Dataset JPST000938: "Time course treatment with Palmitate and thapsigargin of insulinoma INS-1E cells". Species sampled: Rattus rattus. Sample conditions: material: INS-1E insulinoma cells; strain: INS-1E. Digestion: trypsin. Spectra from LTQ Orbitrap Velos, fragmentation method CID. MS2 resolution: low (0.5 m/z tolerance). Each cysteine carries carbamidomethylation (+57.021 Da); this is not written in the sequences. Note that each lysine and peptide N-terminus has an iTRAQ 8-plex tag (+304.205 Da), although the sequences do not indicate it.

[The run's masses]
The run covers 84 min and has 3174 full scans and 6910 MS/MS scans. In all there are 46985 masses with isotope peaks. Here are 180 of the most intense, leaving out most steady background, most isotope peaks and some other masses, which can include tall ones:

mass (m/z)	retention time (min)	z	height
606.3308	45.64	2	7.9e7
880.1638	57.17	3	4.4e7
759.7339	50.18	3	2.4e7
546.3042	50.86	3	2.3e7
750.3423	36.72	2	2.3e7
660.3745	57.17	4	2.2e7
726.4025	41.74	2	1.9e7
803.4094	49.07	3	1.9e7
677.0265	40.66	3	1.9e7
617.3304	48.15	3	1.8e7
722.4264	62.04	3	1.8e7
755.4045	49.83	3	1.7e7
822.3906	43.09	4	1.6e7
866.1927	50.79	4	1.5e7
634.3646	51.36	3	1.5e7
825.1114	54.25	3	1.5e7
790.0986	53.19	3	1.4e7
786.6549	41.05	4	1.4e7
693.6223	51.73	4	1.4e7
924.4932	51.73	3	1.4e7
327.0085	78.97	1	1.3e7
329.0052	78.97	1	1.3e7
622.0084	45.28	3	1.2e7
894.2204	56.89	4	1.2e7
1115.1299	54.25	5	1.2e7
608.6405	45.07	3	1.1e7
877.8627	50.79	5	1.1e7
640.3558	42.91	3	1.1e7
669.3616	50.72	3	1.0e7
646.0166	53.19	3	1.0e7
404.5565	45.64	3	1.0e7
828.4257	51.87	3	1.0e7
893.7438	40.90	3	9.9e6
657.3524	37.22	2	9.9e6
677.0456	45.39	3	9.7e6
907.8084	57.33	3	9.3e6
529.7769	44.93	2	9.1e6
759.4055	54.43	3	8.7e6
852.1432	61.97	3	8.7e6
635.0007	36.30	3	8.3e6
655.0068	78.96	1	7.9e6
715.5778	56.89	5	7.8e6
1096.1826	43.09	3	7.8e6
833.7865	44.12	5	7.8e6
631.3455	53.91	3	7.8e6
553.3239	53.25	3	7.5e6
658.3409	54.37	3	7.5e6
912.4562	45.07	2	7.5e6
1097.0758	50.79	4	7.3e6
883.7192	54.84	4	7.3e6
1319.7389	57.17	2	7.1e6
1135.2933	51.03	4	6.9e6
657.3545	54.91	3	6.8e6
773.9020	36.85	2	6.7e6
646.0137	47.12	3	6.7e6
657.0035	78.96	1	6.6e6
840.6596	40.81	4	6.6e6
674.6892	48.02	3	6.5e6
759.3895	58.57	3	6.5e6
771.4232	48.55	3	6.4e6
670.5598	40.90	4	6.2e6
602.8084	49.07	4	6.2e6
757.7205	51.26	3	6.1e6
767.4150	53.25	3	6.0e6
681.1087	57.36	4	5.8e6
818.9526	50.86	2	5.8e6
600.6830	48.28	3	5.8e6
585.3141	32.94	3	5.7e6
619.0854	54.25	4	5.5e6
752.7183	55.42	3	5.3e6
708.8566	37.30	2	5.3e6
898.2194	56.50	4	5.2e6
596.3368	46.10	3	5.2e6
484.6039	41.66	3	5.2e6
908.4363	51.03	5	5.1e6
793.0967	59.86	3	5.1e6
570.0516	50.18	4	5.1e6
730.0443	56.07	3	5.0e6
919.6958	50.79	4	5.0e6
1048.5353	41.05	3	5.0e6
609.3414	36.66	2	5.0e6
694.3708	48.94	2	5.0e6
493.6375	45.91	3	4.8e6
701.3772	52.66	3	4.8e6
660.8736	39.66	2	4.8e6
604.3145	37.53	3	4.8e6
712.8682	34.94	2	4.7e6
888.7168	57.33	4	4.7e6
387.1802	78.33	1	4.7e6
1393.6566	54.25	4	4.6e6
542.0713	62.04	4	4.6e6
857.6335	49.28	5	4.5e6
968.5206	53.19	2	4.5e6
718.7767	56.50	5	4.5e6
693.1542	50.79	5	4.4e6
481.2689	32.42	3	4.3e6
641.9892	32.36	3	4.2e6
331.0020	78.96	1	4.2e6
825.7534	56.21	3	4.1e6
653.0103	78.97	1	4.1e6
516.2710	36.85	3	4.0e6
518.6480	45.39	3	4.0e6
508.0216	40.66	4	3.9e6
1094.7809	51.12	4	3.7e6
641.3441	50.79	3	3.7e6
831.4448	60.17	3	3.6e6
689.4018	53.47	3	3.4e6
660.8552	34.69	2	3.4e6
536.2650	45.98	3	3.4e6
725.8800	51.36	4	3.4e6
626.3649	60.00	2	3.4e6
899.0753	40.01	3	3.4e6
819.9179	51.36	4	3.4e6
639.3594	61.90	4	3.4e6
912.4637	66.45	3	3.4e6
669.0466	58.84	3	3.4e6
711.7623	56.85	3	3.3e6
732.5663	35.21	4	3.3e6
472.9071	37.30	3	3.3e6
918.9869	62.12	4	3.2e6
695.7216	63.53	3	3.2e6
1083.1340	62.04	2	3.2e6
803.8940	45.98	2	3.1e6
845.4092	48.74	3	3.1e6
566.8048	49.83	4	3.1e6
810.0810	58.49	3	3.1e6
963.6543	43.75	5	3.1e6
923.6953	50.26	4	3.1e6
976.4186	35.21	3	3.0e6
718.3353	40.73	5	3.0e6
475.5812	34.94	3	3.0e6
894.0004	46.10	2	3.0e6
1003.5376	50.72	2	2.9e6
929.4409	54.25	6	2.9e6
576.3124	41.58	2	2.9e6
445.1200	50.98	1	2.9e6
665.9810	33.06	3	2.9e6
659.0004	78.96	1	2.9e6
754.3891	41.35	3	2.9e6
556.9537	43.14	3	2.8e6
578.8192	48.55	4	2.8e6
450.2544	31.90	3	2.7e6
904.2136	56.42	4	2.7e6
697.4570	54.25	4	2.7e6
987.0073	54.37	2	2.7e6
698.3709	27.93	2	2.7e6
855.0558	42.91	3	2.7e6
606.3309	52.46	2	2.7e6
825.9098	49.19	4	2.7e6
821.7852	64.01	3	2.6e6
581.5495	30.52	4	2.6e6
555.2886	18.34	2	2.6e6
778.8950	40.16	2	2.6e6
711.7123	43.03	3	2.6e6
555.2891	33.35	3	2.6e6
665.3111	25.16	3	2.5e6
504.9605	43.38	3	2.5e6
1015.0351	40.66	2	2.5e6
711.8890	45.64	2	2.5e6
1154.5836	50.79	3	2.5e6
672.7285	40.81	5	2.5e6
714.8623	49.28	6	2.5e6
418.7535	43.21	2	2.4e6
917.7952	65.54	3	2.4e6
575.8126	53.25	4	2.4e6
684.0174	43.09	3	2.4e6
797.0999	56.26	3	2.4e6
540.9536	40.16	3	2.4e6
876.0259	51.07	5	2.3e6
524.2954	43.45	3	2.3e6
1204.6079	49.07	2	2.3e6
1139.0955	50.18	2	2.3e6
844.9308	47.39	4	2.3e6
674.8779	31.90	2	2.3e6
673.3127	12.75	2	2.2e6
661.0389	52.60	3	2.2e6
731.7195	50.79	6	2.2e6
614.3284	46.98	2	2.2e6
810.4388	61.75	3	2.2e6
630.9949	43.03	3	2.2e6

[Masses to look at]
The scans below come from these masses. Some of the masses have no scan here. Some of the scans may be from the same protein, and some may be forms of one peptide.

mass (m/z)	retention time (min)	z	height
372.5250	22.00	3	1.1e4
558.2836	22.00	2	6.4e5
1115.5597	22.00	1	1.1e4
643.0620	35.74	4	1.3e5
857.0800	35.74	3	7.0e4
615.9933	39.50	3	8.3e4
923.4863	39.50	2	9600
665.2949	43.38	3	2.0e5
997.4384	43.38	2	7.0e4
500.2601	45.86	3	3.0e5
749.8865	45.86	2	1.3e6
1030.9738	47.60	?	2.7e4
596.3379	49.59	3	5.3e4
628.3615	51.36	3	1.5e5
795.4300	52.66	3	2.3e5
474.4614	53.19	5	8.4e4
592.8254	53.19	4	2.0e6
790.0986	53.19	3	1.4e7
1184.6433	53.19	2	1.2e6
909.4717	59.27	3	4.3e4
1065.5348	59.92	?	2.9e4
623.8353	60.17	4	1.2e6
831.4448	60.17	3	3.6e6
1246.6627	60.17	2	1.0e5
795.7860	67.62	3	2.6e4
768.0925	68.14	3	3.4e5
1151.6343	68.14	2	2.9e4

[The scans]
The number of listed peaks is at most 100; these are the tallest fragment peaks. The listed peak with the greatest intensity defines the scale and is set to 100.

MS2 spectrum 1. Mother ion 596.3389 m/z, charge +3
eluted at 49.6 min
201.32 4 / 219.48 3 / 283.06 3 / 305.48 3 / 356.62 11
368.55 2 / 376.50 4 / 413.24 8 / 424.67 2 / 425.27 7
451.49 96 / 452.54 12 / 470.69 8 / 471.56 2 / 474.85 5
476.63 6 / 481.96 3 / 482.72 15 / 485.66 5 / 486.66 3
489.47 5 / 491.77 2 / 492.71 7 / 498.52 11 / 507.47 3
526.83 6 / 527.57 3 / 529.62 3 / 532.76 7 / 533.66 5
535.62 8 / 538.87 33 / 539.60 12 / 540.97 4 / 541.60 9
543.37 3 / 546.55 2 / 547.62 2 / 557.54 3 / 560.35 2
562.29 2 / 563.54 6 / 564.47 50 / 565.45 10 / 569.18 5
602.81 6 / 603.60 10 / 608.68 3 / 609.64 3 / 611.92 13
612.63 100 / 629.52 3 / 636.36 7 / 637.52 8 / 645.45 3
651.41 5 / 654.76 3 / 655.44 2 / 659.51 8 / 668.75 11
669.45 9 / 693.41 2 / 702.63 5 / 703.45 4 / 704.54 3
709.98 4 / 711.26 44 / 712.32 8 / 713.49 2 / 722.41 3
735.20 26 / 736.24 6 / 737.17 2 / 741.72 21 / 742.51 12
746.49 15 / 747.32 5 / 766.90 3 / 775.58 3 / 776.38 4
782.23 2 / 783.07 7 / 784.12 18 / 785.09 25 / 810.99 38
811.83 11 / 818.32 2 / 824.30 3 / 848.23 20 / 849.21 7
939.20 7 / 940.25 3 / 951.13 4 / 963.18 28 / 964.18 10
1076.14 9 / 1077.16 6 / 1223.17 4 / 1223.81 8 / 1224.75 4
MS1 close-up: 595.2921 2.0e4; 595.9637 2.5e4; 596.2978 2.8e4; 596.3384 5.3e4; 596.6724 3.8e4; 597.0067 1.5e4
Suggested sequence: SDEVIDLM[Oxidation]IK
Confidence: 99%
Protein: PHD finger protein 10 (Phf10, Q4V7A6, Rattus norvegicus)
Fragment ions: {"y1": 451.49, "y2": 564.47, "y3": 711.26, "y4": 824.30, "y5 2+": 470.69, "y6 2+": 526.83, "b4": 735.20, "b5": 848.23, "b6": 963.18, "b6 2+": 482.72, "b7 2+": 538.87, "b8 2+": 612.63, "b9 2+": 668.75, "y1 isotope": 452.54, "y2 isotope": 565.45, "y3 isotope": 712.32, "b4 isotope": 736.24, "b5 isotope": 849.21, "b6 isotope": 964.18}

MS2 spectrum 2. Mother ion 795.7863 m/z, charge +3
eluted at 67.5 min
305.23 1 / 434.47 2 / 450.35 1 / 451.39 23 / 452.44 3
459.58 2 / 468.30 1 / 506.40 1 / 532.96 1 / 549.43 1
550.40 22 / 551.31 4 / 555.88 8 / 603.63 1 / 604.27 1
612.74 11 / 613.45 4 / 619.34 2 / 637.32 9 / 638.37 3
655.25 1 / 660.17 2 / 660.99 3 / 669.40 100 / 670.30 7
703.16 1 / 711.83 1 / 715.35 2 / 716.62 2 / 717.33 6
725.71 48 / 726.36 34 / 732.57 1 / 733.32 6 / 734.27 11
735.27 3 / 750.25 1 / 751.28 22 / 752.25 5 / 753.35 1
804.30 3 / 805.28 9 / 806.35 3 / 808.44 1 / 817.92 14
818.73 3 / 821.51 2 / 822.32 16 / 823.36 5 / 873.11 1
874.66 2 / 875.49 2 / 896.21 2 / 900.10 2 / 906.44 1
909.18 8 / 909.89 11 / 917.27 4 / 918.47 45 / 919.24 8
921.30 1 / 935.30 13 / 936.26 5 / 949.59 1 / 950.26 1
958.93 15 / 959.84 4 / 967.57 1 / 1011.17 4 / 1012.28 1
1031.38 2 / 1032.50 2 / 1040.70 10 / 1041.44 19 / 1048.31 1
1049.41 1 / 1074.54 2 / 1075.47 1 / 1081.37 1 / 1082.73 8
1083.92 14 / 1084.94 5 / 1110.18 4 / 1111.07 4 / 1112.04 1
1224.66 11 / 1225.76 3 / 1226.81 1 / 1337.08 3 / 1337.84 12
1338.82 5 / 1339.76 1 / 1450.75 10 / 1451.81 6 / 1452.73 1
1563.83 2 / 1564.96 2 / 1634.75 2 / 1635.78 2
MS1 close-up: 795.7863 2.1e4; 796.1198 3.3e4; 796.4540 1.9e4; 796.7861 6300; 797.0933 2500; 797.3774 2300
Suggested sequence: ESFLDDVNLILANSVK
Confidence: 99%
Protein: Transcription initiation factor TFIID subunit (Taf1, A0A8I6A7M0, Rattus norvegicus)
Fragment ions: {"y1": 451.39, "y2": 550.40, "y3": 637.32, "y4": 751.28, "y5": 822.32, "y6": 935.30, "b7 2+": 555.88, "b8": 1224.66, "b8 2+": 612.74, "b9": 1337.84, "b9 2+": 669.40, "b10": 1450.75, "b10 2+": 725.71, "b12 2+": 817.92, "b14 2+": 918.47, "y4-H2O": 733.32, "y4-NH3": 734.27, "b15-H2O 2+": 958.93, "b14-H2O 2+ or b14-NH3 2+": 909.89, "y1 isotope": 452.44, "y2 isotope": 551.31, "y4-NH3 isotope": 735.27, "y4 isotope": 752.25, "y5 isotope": 823.36, "y6 isotope": 936.26, "b8 isotope": 1225.76, "b9 isotope": 1338.82, "b10 isotope": 1451.81}

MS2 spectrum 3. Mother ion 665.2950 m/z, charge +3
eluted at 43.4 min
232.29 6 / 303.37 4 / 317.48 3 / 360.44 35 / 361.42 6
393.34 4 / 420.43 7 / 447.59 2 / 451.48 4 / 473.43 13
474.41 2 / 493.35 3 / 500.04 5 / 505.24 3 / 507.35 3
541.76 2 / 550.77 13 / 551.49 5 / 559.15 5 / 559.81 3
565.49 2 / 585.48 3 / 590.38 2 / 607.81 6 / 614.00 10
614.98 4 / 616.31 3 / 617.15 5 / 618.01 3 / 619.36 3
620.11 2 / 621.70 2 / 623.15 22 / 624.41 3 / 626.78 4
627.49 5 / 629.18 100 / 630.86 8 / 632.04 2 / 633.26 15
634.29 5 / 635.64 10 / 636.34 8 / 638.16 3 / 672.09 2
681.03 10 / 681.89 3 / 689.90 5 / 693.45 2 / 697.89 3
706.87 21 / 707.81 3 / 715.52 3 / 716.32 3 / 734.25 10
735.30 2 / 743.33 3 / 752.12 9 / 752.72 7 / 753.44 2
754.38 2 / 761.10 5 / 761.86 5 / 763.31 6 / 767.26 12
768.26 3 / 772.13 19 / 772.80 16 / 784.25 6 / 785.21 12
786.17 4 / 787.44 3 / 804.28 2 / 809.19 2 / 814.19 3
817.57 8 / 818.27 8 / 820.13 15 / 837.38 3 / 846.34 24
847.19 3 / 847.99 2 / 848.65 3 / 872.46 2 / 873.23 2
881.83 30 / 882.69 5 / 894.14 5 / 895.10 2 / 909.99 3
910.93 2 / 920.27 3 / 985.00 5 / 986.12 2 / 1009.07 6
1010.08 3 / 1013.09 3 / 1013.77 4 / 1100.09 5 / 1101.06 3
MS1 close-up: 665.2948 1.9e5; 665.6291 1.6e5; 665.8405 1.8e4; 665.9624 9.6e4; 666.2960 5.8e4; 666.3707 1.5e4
Suggested sequence: DSM[Oxidation]IW[Dioxidation]DCTCIGAGR
Confidence: 90%
Protein: Fibronectin (Fn1, P04937, Rattus norvegicus)
Fragment ions: {"y2": 232.29, "y3": 303.37, "y4": 360.44, "y5": 473.43, "y6": 633.26, "y7": 734.25, "b2": 507.35, "b4": 767.26, "b6 2+": 550.77, "b7 2+": 630.86, "b10 2+": 818.27, "b11 2+": 846.34, "b12 2+": 881.83, "b3-H2O": 636.34, "y4 isotope": 361.42, "y5 isotope": 474.41, "y6 isotope": 634.29, "y7 isotope": 735.30, "b4 isotope": 768.26}

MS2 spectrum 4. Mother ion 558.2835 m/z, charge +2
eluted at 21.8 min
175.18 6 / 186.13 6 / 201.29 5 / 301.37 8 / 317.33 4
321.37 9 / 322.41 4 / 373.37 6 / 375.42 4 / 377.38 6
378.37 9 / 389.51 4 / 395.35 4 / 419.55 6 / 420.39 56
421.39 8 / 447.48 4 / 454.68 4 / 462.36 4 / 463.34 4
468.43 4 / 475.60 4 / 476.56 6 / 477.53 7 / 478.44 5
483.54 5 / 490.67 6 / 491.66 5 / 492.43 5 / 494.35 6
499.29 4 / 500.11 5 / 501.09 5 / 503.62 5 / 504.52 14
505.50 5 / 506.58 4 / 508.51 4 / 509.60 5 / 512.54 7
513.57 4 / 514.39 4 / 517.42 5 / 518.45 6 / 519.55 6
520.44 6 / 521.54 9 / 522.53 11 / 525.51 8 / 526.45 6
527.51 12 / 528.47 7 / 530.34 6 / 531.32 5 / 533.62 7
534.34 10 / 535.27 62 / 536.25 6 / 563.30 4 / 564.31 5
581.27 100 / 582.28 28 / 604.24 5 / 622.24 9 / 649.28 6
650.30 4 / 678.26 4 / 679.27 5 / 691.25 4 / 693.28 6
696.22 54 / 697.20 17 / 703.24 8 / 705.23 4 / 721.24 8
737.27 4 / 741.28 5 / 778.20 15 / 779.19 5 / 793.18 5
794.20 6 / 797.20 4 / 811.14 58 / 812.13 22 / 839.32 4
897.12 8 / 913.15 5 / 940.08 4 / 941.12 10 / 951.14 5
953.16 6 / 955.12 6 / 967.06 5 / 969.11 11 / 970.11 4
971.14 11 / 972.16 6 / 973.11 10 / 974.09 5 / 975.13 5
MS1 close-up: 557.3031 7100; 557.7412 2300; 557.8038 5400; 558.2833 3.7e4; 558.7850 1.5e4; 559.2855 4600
Suggested sequence: DDSVGYR
Confidence: 99%
Protein: ER membrane protein complex subunit 1 (Emc1, A0A8I5ZYA8, Rattus norvegicus)
Fragment ions: {"y1": 175.18, "y5": 581.27, "y6": 696.22, "b1": 420.39, "b2": 535.27, "b3": 622.24, "b4": 721.24, "b5": 778.20, "y5-H2O": 563.30, "y6-H2O": 678.26, "b3-H2O": 604.24, "b4-H2O": 703.24, "b1 isotope": 421.39, "b2 isotope": 536.25, "y5 isotope": 582.28, "y6 isotope": 697.20, "b5 isotope": 779.19}

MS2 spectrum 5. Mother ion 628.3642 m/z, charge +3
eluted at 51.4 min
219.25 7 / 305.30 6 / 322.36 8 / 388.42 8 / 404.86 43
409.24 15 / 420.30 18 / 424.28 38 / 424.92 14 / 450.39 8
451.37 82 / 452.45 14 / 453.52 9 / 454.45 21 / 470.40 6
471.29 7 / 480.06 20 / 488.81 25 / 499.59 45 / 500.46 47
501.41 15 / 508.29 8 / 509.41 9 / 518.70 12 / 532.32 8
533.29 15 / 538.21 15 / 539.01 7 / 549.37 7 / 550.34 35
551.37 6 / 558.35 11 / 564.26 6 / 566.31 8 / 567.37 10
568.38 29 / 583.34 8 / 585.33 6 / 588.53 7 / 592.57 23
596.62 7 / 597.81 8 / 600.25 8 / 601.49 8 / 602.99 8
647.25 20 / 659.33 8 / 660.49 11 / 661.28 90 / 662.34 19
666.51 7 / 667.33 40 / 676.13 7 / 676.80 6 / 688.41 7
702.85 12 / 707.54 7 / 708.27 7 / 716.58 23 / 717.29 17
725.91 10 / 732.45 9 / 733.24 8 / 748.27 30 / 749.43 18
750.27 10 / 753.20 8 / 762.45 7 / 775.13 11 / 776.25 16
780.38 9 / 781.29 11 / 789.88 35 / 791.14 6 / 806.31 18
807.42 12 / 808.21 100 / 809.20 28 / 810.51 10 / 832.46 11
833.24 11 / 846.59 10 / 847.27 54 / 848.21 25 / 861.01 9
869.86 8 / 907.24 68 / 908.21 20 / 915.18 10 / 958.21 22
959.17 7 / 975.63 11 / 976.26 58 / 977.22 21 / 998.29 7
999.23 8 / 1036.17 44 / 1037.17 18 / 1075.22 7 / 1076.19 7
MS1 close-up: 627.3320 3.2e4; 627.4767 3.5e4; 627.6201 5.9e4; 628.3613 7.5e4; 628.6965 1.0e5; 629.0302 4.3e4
Suggested sequence: DLQFVEVTD[Dehydrated]VK
Confidence: 70%
Also possible: DLQFVEVT[Dehydrated]DVK (prob. 20%)
Localization is not certain.
Protein: Fibronectin (Fn1, P04937, Rattus norvegicus)
Fragment ions for the first candidate: {"y1": 451.37, "y2": 550.34, "y3": 647.25, "y4": 748.27, "y5": 847.27, "y5 2+": 424.28, "y6": 976.26, "y6 2+": 488.81, "y7 2+": 538.21, "y10 2+": 732.45, "b3": 661.28, "b4": 808.21, "b5": 907.24, "b6": 1036.17, "b6 2+": 518.70, "b7 2+": 568.38, "b9 2+": 667.33, "b4-NH3": 791.14, "b2 or y2-NH3": 533.29, "y1 isotope": 452.45, "y2 isotope": 551.37, "b3 isotope": 662.34, "y4 isotope": 749.43, "b4 isotope": 809.20, "y5 isotope": 848.21, "b5 isotope": 908.21, "y6 isotope": 977.22, "b6 isotope": 1037.17}

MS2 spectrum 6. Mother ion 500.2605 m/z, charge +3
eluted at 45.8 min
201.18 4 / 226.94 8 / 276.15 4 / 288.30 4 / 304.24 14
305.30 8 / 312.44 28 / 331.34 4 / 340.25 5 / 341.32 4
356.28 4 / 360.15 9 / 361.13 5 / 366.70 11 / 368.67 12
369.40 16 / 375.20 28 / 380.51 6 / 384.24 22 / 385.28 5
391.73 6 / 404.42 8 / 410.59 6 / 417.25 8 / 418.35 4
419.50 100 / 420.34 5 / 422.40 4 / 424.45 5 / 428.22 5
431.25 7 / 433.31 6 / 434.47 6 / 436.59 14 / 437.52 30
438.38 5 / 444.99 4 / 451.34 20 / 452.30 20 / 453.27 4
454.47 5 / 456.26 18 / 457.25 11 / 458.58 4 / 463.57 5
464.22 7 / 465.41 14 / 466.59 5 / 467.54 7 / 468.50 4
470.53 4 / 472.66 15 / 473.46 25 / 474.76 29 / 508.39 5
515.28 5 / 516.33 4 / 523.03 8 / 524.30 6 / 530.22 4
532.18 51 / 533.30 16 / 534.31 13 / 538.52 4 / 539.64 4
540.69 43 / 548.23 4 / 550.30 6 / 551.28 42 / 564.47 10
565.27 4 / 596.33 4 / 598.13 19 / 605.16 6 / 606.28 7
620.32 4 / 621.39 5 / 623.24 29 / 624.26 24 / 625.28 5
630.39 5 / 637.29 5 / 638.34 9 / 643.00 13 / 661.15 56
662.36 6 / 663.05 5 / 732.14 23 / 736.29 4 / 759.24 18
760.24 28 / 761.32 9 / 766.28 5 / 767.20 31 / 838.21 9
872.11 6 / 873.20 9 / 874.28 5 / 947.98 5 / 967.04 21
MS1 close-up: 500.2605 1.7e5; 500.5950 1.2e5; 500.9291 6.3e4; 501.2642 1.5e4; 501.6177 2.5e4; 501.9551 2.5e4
Suggested sequence: FVSEAELDER
Confidence: 99%
Protein: NEFA-interacting nuclear protein NIP30 (Psme3ip1, Q6AY90, Rattus norvegicus)
Fragment ions: {"y2": 304.24, "y4": 532.18, "y5": 661.15, "y6": 732.14, "y6 2+": 366.70, "y8 2+": 474.76, "b2": 551.28, "b3": 638.34, "b4": 767.20, "b5": 838.21, "b5 2+": 419.50, "b7 2+": 540.69, "b8 2+": 598.13, "y4 isotope": 533.30}

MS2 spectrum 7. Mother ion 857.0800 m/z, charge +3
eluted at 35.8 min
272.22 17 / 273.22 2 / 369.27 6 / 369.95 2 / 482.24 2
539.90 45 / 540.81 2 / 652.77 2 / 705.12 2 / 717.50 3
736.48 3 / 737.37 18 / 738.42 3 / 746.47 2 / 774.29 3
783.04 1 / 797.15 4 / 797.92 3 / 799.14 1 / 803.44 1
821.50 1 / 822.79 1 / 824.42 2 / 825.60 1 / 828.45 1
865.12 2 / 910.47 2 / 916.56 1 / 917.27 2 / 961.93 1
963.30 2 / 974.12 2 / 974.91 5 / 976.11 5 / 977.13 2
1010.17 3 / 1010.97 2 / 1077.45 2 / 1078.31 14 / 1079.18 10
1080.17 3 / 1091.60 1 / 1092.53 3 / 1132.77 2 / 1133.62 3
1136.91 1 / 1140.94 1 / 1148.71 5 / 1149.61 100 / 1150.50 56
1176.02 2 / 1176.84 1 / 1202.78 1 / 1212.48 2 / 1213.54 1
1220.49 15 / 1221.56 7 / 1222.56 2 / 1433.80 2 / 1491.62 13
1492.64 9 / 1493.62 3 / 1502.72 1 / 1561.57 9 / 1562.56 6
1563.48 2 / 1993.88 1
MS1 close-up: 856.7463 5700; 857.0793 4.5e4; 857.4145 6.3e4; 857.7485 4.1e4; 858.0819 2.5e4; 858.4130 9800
Suggested sequence: KPEDPEECPEEAYDPR
Confidence: 99%
Protein: NEFA-interacting nuclear protein NIP30 (Psme3ip1, Q6AY90, Rattus norvegicus)
Fragment ions: {"y2": 272.22, "y12": 1491.62, "y12 2+": 746.47, "b1": 737.37, "b4": 1078.31, "b4 2+": 539.90, "b6 2+": 652.77, "b7 2+": 717.50, "b8 2+": 797.15, "b11 2+": 974.91, "b14 2+": 1149.61, "b1 isotope": 738.42, "b4 isotope": 1079.18, "y12 isotope": 1492.64}

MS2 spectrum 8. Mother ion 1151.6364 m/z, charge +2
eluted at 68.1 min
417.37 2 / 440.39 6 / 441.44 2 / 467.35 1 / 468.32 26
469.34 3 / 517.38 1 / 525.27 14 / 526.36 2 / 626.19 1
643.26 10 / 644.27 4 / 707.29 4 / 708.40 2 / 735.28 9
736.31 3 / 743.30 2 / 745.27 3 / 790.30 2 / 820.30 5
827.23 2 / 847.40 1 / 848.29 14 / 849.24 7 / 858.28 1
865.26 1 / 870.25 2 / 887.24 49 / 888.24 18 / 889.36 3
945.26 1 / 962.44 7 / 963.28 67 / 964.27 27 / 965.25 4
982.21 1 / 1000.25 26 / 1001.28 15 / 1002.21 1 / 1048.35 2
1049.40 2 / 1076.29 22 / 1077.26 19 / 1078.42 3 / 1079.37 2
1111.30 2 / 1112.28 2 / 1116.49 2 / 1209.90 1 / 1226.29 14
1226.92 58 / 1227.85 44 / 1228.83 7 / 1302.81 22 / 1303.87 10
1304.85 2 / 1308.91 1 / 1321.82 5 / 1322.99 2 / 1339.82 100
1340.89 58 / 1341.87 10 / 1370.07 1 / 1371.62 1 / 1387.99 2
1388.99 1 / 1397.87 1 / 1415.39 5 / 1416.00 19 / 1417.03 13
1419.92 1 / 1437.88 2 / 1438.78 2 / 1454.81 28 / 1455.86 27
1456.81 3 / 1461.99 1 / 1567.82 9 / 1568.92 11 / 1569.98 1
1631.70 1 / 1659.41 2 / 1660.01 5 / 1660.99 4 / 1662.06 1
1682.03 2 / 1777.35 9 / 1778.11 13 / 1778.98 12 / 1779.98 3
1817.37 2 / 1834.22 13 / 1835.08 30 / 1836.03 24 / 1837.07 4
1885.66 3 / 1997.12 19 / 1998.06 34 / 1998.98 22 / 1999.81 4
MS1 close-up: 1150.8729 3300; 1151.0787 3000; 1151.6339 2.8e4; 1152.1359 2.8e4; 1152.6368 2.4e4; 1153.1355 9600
Suggested sequence: YGPLLDLPELPFPELER
Confidence: 99%
Protein: Remodeling and spacing factor 1 (Rsf1, D3ZGQ8, Rattus norvegicus)
Fragment ions: {"y3": 417.37, "y5": 643.26, "y7": 887.24, "y10": 1226.92, "y11": 1339.82, "y12": 1454.81, "y13": 1567.82, "y15": 1778.11, "y16": 1835.08, "b1": 468.32, "b2": 525.27, "b4": 735.28, "b5": 848.29, "b6": 963.28, "b9": 1302.81, "b10": 1416.00, "b12": 1660.01, "y11-H2O": 1321.82, "y12-NH3": 1437.88, "a1": 440.39, "a4": 707.29, "b1 isotope": 469.34, "b2 isotope": 526.36, "y5 isotope": 644.27, "b4 isotope": 736.31, "b5 isotope": 849.24, "y7 isotope": 888.24, "b6 isotope": 964.27, "y10 isotope": 1227.85, "b9 isotope": 1303.87, "y11-H2O isotope": 1322.99, "y11 isotope": 1340.89, "b10 isotope": 1417.03, "y12-NH3 isotope": 1438.78, "y12 isotope": 1455.86, "y13 isotope": 1568.92, "b12 isotope": 1660.99, "y15 isotope": 1778.98, "y16 isotope": 1836.03}

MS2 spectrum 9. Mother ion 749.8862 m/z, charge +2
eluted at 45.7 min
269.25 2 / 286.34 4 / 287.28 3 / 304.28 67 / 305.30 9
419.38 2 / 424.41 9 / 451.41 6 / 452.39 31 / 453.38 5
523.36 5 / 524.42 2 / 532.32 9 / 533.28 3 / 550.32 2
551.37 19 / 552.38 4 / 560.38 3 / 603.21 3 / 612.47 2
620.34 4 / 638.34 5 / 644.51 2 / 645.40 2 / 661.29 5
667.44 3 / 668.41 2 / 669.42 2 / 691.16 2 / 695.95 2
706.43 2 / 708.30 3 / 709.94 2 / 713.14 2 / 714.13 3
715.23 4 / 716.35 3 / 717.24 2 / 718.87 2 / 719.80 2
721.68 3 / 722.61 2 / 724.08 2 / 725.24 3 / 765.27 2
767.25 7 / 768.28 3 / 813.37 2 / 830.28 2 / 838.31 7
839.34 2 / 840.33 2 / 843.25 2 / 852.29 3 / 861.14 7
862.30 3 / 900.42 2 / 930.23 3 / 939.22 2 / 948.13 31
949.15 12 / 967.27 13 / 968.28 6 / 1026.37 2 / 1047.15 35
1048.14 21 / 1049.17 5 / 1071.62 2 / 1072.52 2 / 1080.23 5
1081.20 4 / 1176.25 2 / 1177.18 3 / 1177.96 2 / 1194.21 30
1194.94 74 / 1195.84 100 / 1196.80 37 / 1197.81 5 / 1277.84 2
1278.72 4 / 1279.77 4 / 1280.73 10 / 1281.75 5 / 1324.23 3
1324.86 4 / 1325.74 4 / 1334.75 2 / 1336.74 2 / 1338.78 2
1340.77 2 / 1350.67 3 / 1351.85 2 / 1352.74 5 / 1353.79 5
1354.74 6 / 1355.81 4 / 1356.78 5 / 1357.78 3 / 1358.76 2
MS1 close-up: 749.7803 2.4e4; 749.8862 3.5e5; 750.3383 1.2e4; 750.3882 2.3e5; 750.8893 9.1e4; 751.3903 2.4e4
The same neutral mass as scan 6, in a different charge state and at about the same time. Recurring here: scan 6's b2, b3, b4, b5, y2, y4 and y5.
Suggested sequence: FVSEAELDER
Confidence: 99%
Protein: NEFA-interacting nuclear protein NIP30 (Psme3ip1, Q6AY90, Rattus norvegicus)
Fragment ions: {"y2": 304.28, "y4": 532.32, "y5": 661.29, "y8": 948.13, "y9": 1047.15, "b1": 452.39, "b2": 551.37, "b3": 638.34, "b4": 767.25, "b5": 838.31, "b6": 967.27, "y6-NH3": 715.23, "y7-H2O": 843.25, "b3-H2O": 620.34, "a1": 424.41, "a2": 523.36, "b1 isotope": 453.38, "b2 isotope": 552.38, "y6-NH3 isotope": 716.35, "b4 isotope": 768.28, "b5 isotope": 839.34, "y8 isotope": 949.15, "b6 isotope": 968.28, "y9 isotope": 1048.14}

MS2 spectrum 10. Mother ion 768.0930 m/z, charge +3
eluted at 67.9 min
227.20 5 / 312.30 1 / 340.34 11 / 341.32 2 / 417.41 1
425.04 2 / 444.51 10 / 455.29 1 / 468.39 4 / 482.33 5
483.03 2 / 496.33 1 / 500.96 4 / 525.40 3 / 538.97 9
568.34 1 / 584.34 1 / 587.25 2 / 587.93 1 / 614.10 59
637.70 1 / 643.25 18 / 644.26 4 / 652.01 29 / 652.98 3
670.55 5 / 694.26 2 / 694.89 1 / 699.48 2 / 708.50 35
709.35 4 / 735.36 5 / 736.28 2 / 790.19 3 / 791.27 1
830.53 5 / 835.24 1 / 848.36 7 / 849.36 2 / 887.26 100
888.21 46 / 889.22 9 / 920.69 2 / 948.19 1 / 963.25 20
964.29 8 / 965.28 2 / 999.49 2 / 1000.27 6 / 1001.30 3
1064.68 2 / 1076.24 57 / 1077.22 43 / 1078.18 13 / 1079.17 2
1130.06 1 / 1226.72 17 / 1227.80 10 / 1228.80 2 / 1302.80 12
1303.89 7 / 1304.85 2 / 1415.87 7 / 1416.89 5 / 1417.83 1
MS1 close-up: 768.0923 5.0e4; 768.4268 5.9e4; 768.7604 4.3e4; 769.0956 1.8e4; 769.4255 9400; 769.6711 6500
The same neutral mass as scan 8, in a different charge state and at about the same time. Recurring here: that scan's b4, b5, b6, b9, b10, y5, y7 and y10.
Suggested sequence: YGPLLDLPELPFPELER
Confidence: 99%
Protein: Remodeling and spacing factor 1 (Rsf1, D3ZGQ8, Rattus norvegicus)
Fragment ions: {"y5": 643.25, "y6": 790.19, "y7": 887.26, "y7 2+": 444.51, "y8 2+": 500.96, "y10": 1226.72, "y10 2+": 614.10, "y11 2+": 670.55, "b4": 735.36, "b5": 848.36, "b6": 963.25, "b7": 1076.24, "b7 2+": 538.97, "b8 2+": 587.25, "b9": 1302.80, "b9 2+": 652.01, "b10": 1415.87, "b10 2+": 708.50, "b10-H2O 2+": 699.48, "y5 isotope": 644.26, "b4 isotope": 736.28, "y6 isotope": 791.27, "b5 isotope": 849.36, "y7 isotope": 888.21, "b6 isotope": 964.29, "b7 isotope": 1077.22, "y10 isotope": 1227.80, "b9 isotope": 1303.89, "b10 isotope": 1416.89}

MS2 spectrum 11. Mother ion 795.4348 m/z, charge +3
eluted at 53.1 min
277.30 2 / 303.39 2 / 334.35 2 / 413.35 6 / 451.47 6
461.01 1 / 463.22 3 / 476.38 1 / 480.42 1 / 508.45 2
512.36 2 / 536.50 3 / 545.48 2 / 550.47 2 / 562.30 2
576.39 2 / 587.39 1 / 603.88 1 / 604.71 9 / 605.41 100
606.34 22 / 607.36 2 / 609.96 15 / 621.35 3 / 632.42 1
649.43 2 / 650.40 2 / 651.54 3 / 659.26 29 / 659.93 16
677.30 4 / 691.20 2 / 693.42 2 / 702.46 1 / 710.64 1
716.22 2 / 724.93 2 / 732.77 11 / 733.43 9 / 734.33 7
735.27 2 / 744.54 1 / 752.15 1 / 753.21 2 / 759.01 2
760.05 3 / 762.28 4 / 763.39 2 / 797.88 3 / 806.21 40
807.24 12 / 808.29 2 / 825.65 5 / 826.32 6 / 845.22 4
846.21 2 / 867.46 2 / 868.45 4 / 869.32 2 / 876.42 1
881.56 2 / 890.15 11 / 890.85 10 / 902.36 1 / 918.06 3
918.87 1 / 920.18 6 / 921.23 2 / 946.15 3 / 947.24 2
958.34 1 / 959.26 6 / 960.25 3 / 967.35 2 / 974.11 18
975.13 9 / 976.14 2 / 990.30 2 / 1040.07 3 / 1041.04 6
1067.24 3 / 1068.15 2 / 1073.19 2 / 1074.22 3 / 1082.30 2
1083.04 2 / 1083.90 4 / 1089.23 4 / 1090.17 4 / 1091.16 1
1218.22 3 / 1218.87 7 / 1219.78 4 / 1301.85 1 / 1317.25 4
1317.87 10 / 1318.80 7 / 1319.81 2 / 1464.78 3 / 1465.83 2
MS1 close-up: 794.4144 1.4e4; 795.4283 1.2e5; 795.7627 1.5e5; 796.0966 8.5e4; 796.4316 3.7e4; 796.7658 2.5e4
Suggested sequence: VGDTIP[Oxidation]SVEVFEGEPGK
Confidence: 35%
Protein: Peroxiredoxin-5, mitochondrial (Prdx5, Q9R063, Rattus norvegicus), if the peptide is right
Fragment ions: {"y1": 451.47, "y2": 508.45, "y3": 605.41, "b4": 677.30, "b9": 1218.87, "b9 2+": 609.96, "b10": 1317.87, "b14 2+": 890.85, "b10 2+ or b4-H2O": 659.26, "y11-H2O 2+ or b11 2+": 732.77, "y3 isotope": 606.34, "b9 isotope": 1219.78, "b10 isotope": 1318.80}

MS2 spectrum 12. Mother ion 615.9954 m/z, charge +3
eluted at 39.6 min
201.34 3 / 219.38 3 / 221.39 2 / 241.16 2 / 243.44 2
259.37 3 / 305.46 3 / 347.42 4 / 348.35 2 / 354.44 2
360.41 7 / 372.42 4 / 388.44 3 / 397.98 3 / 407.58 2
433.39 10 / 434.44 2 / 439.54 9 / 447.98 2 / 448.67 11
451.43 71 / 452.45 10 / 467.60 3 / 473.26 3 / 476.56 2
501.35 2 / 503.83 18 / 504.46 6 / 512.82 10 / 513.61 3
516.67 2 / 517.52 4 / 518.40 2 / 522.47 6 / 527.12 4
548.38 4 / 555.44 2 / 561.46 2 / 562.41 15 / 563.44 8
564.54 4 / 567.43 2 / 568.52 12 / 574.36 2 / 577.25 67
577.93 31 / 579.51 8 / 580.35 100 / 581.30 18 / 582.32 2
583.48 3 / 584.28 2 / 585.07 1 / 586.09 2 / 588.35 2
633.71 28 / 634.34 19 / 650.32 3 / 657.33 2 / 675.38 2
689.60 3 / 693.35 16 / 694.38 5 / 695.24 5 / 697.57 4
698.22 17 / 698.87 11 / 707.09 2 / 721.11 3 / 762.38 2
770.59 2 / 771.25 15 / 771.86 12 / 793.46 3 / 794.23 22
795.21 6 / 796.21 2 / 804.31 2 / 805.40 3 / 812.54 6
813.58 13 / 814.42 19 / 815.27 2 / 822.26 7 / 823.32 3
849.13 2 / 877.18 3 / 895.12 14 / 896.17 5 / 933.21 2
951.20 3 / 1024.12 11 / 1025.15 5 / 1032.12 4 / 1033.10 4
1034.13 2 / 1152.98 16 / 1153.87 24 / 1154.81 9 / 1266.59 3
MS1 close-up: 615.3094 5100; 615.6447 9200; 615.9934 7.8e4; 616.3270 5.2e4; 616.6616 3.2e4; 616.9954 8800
Suggested sequence: QDM[Oxidation]VTEELEK
Confidence: 99%
Protein: Pre-mRNA cleavage complex 2 protein Pcf11 (Pcf11, A0A8I6GJT1, Rattus norvegicus)
Fragment ions: {"y1": 451.43, "y2": 580.35, "y3": 693.35, "b2": 548.38, "b4": 794.23, "b5 2+": 448.67, "b6 2+": 512.82, "b7 2+": 577.25, "b8": 1266.59, "b8 2+": 633.71, "y2-H2O": 562.41, "y4-NH3": 805.40, "b6-H2O 2+": 503.83, "b7-H2O 2+": 568.52, "b1 or y1-H2O": 433.39, "b9 2+ or y9-H2O 2+": 698.22, "y1 isotope": 452.45, "y2 isotope": 581.30, "y3 isotope": 694.38, "b4 isotope": 795.21}

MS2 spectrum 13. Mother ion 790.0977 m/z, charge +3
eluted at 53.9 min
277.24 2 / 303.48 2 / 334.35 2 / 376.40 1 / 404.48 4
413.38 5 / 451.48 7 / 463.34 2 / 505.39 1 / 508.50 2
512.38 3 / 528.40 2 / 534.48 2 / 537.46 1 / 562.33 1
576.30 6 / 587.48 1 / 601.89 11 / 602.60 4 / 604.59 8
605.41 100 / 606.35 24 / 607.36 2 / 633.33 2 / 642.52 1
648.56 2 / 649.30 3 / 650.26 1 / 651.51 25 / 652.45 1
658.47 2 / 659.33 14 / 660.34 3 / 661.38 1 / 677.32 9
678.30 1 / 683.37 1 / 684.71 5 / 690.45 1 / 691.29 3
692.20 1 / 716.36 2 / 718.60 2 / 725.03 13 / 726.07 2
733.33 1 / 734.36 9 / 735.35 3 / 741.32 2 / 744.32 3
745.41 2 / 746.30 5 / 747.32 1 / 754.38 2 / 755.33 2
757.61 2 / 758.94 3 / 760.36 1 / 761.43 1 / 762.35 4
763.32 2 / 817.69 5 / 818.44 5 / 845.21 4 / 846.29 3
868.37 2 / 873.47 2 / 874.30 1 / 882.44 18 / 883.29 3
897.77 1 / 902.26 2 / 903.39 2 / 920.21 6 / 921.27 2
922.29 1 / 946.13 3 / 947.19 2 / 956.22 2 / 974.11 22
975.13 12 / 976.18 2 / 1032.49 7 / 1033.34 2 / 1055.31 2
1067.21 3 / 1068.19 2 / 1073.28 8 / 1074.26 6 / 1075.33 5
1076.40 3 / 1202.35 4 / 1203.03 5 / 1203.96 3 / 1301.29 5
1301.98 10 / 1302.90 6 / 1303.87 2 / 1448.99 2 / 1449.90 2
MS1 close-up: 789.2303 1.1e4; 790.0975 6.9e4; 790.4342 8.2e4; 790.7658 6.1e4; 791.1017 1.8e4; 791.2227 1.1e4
Suggested sequence: VGDTIPSVEVFEGEPGK
Confidence: 99%
Protein: Peroxiredoxin-5, mitochondrial (Prdx5, Q9R063, Rattus norvegicus)
Fragment ions: {"y3": 605.41, "y4": 734.36, "y11 2+": 741.32, "b3": 576.30, "b4": 677.32, "b9 2+": 601.89, "b10 2+": 651.51, "b11 2+": 725.03, "b14 2+": 882.44, "y6-NH3": 903.39, "y16-H2O 2+": 974.11, "b4-H2O": 659.33, "y3 isotope": 606.35, "b4-H2O isotope": 660.34, "b4 isotope": 678.30, "y4 isotope": 735.35}

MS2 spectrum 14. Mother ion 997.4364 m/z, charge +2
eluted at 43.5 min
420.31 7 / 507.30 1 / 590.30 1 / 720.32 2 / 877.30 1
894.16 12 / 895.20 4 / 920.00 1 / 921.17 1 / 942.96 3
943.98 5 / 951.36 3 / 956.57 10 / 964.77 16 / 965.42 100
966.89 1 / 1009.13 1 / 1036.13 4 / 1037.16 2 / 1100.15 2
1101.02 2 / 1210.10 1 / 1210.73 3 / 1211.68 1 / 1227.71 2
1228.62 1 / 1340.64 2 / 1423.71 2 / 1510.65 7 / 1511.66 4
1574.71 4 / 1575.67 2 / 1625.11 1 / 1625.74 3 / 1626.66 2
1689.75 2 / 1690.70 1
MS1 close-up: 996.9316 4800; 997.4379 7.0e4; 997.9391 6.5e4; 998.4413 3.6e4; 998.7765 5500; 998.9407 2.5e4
Suggested sequence: DSM[Oxidation]IW[Dioxidation]DCTCIGAGR
Confidence: 40%
Protein: Fibronectin (Fn1, P04937, Rattus norvegicus), if the peptide is right
Fragment ions: {"y8": 894.16, "y13": 1574.71, "b1": 420.31, "b2": 507.30, "y8 isotope": 895.20, "y13 isotope": 1575.67}

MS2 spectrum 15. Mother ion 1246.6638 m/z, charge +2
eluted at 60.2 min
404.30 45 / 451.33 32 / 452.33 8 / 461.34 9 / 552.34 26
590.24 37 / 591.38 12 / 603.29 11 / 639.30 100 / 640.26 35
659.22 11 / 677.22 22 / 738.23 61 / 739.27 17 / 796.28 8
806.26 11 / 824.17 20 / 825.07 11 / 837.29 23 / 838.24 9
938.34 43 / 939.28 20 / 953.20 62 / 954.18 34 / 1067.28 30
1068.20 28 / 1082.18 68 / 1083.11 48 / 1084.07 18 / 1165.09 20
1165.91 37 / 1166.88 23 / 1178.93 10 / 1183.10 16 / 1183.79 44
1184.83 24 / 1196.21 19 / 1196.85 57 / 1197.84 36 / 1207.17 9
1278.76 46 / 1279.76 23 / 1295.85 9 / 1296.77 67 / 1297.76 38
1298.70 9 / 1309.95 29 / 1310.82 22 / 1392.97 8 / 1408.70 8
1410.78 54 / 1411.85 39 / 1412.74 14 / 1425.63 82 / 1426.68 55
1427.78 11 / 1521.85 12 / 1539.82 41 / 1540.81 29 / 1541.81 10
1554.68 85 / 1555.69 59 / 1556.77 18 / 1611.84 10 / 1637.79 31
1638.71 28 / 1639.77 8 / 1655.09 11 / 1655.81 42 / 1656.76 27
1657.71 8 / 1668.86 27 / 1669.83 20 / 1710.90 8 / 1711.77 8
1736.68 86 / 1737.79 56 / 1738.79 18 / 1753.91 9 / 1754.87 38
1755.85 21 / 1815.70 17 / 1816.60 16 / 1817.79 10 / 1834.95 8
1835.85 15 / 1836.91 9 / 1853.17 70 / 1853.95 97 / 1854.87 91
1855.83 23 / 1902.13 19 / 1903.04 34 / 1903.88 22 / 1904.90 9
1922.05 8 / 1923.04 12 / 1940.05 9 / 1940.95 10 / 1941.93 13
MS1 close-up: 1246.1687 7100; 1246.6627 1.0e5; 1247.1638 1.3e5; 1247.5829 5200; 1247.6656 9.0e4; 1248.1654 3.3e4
Suggested sequence: VGESFEETLEETVVSTK
Confidence: 99%
Protein: Alpha-internexin (Ina, P23565, Rattus norvegicus)
Fragment ions: {"y1": 451.33, "y2": 552.34, "y3": 639.30, "y4": 738.23, "y5": 837.29, "y6": 938.34, "y8": 1196.85, "y9": 1309.95, "y10": 1410.78, "y11": 1539.82, "y12": 1668.86, "y13": 1815.70, "y14": 1903.04, "b1": 404.30, "b2": 461.34, "b3": 590.24, "b4": 677.22, "b8": 1183.79, "b9": 1296.77, "b10": 1425.63, "b11": 1554.68, "b12": 1655.81, "b13": 1754.87, "b14": 1853.95, "y10-H2O": 1392.97, "y11-H2O": 1521.85, "b4-H2O": 659.22, "b5-H2O": 806.26, "b10-NH3": 1408.70, "b12-H2O": 1637.79, "b14-H2O": 1835.85, "b15-H2O": 1923.04, "a5": 796.28, "y1 isotope": 452.33, "b3 isotope": 591.38, "y3 isotope": 640.26, "y4 isotope": 739.27, "y5 isotope": 838.24, "y6 isotope": 939.28, "b8 isotope": 1184.83, "y8 isotope": 1197.84, "b9 isotope": 1297.76, "y9 isotope": 1310.82, "y10 isotope": 1411.85, "b10 isotope": 1426.68, "y11 isotope": 1540.81, "b11 isotope": 1555.69, "b12-H2O isotope": 1638.71, "b12 isotope": 1656.76, "y12 isotope": 1669.83, "b13 isotope": 1755.85, "y13 isotope": 1816.60, "b14-H2O isotope": 1836.91, "b14 isotope": 1854.87, "y14 isotope": 1903.88}

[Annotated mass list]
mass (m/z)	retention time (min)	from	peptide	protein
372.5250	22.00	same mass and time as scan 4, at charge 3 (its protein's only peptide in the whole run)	DDSVGYR	Emc1 (rests on one peptide)
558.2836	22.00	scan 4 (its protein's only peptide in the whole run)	DDSVGYR	Emc1 (rests on one peptide)
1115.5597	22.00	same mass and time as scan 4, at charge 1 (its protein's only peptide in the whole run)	DDSVGYR	Emc1 (rests on one peptide)
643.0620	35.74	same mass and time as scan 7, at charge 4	KPEDPEECPEEAYDPR	Psme3ip1
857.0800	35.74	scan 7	KPEDPEECPEEAYDPR	Psme3ip1
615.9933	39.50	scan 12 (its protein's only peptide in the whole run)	QDM[Oxidation]VTEELEK	Pcf11 (rests on one peptide)
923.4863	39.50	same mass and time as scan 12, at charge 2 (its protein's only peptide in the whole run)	QDM[Oxidation]VTEELEK	Pcf11 (rests on one peptide)
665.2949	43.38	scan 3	DSM[Oxidation]IW[Dioxidation]DCTCIGAGR	Fn1
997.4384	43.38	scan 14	DSM[Oxidation]IW[Dioxidation]DCTCIGAGR (only a guess)	Fn1, if the peptide is right
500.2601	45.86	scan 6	FVSEAELDER	Psme3ip1
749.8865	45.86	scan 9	FVSEAELDER	Psme3ip1
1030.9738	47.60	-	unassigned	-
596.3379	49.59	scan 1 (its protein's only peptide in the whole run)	SDEVIDLM[Oxidation]IK	Phf10 (rests on one peptide)
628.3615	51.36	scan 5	DLQFVEVTD[Dehydrated]VK (site uncertain)	Fn1
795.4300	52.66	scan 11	VGDTIP[Oxidation]SVEVFEGEPGK (only a guess)	Prdx5, if the peptide is right
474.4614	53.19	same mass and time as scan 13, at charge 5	VGDTIPSVEVFEGEPGK	Prdx5
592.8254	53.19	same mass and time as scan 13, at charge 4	VGDTIPSVEVFEGEPGK	Prdx5
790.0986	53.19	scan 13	VGDTIPSVEVFEGEPGK	Prdx5
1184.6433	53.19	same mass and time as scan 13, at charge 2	VGDTIPSVEVFEGEPGK	Prdx5
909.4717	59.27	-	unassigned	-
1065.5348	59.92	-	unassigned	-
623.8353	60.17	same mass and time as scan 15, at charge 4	VGESFEETLEETVVSTK	Ina
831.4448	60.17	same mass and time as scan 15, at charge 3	VGESFEETLEETVVSTK	Ina
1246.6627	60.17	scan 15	VGESFEETLEETVVSTK	Ina
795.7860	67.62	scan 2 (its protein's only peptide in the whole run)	ESFLDDVNLILANSVK	Taf1 (rests on one peptide)
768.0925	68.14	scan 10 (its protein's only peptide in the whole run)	YGPLLDLPELPFPELER	Rsf1 (rests on one peptide)
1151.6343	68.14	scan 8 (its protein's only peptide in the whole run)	YGPLLDLPELPFPELER	Rsf1 (rests on one peptide)

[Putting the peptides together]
- Scans 3 and 5: 2 peptides of Fibronectin (Fn1, P04937, Rattus norvegicus). These scans cover residues 118-131 and 911-921 of its 2477 residues. Scan 14 may belong here too.
- Scans 6, 7 and 9: 2 peptides of NEFA-interacting nuclear protein NIP30 (Psme3ip1, Q6AY90, Rattus norvegicus). These scans cover residues 15-24 and 37-52 of its 254 residues.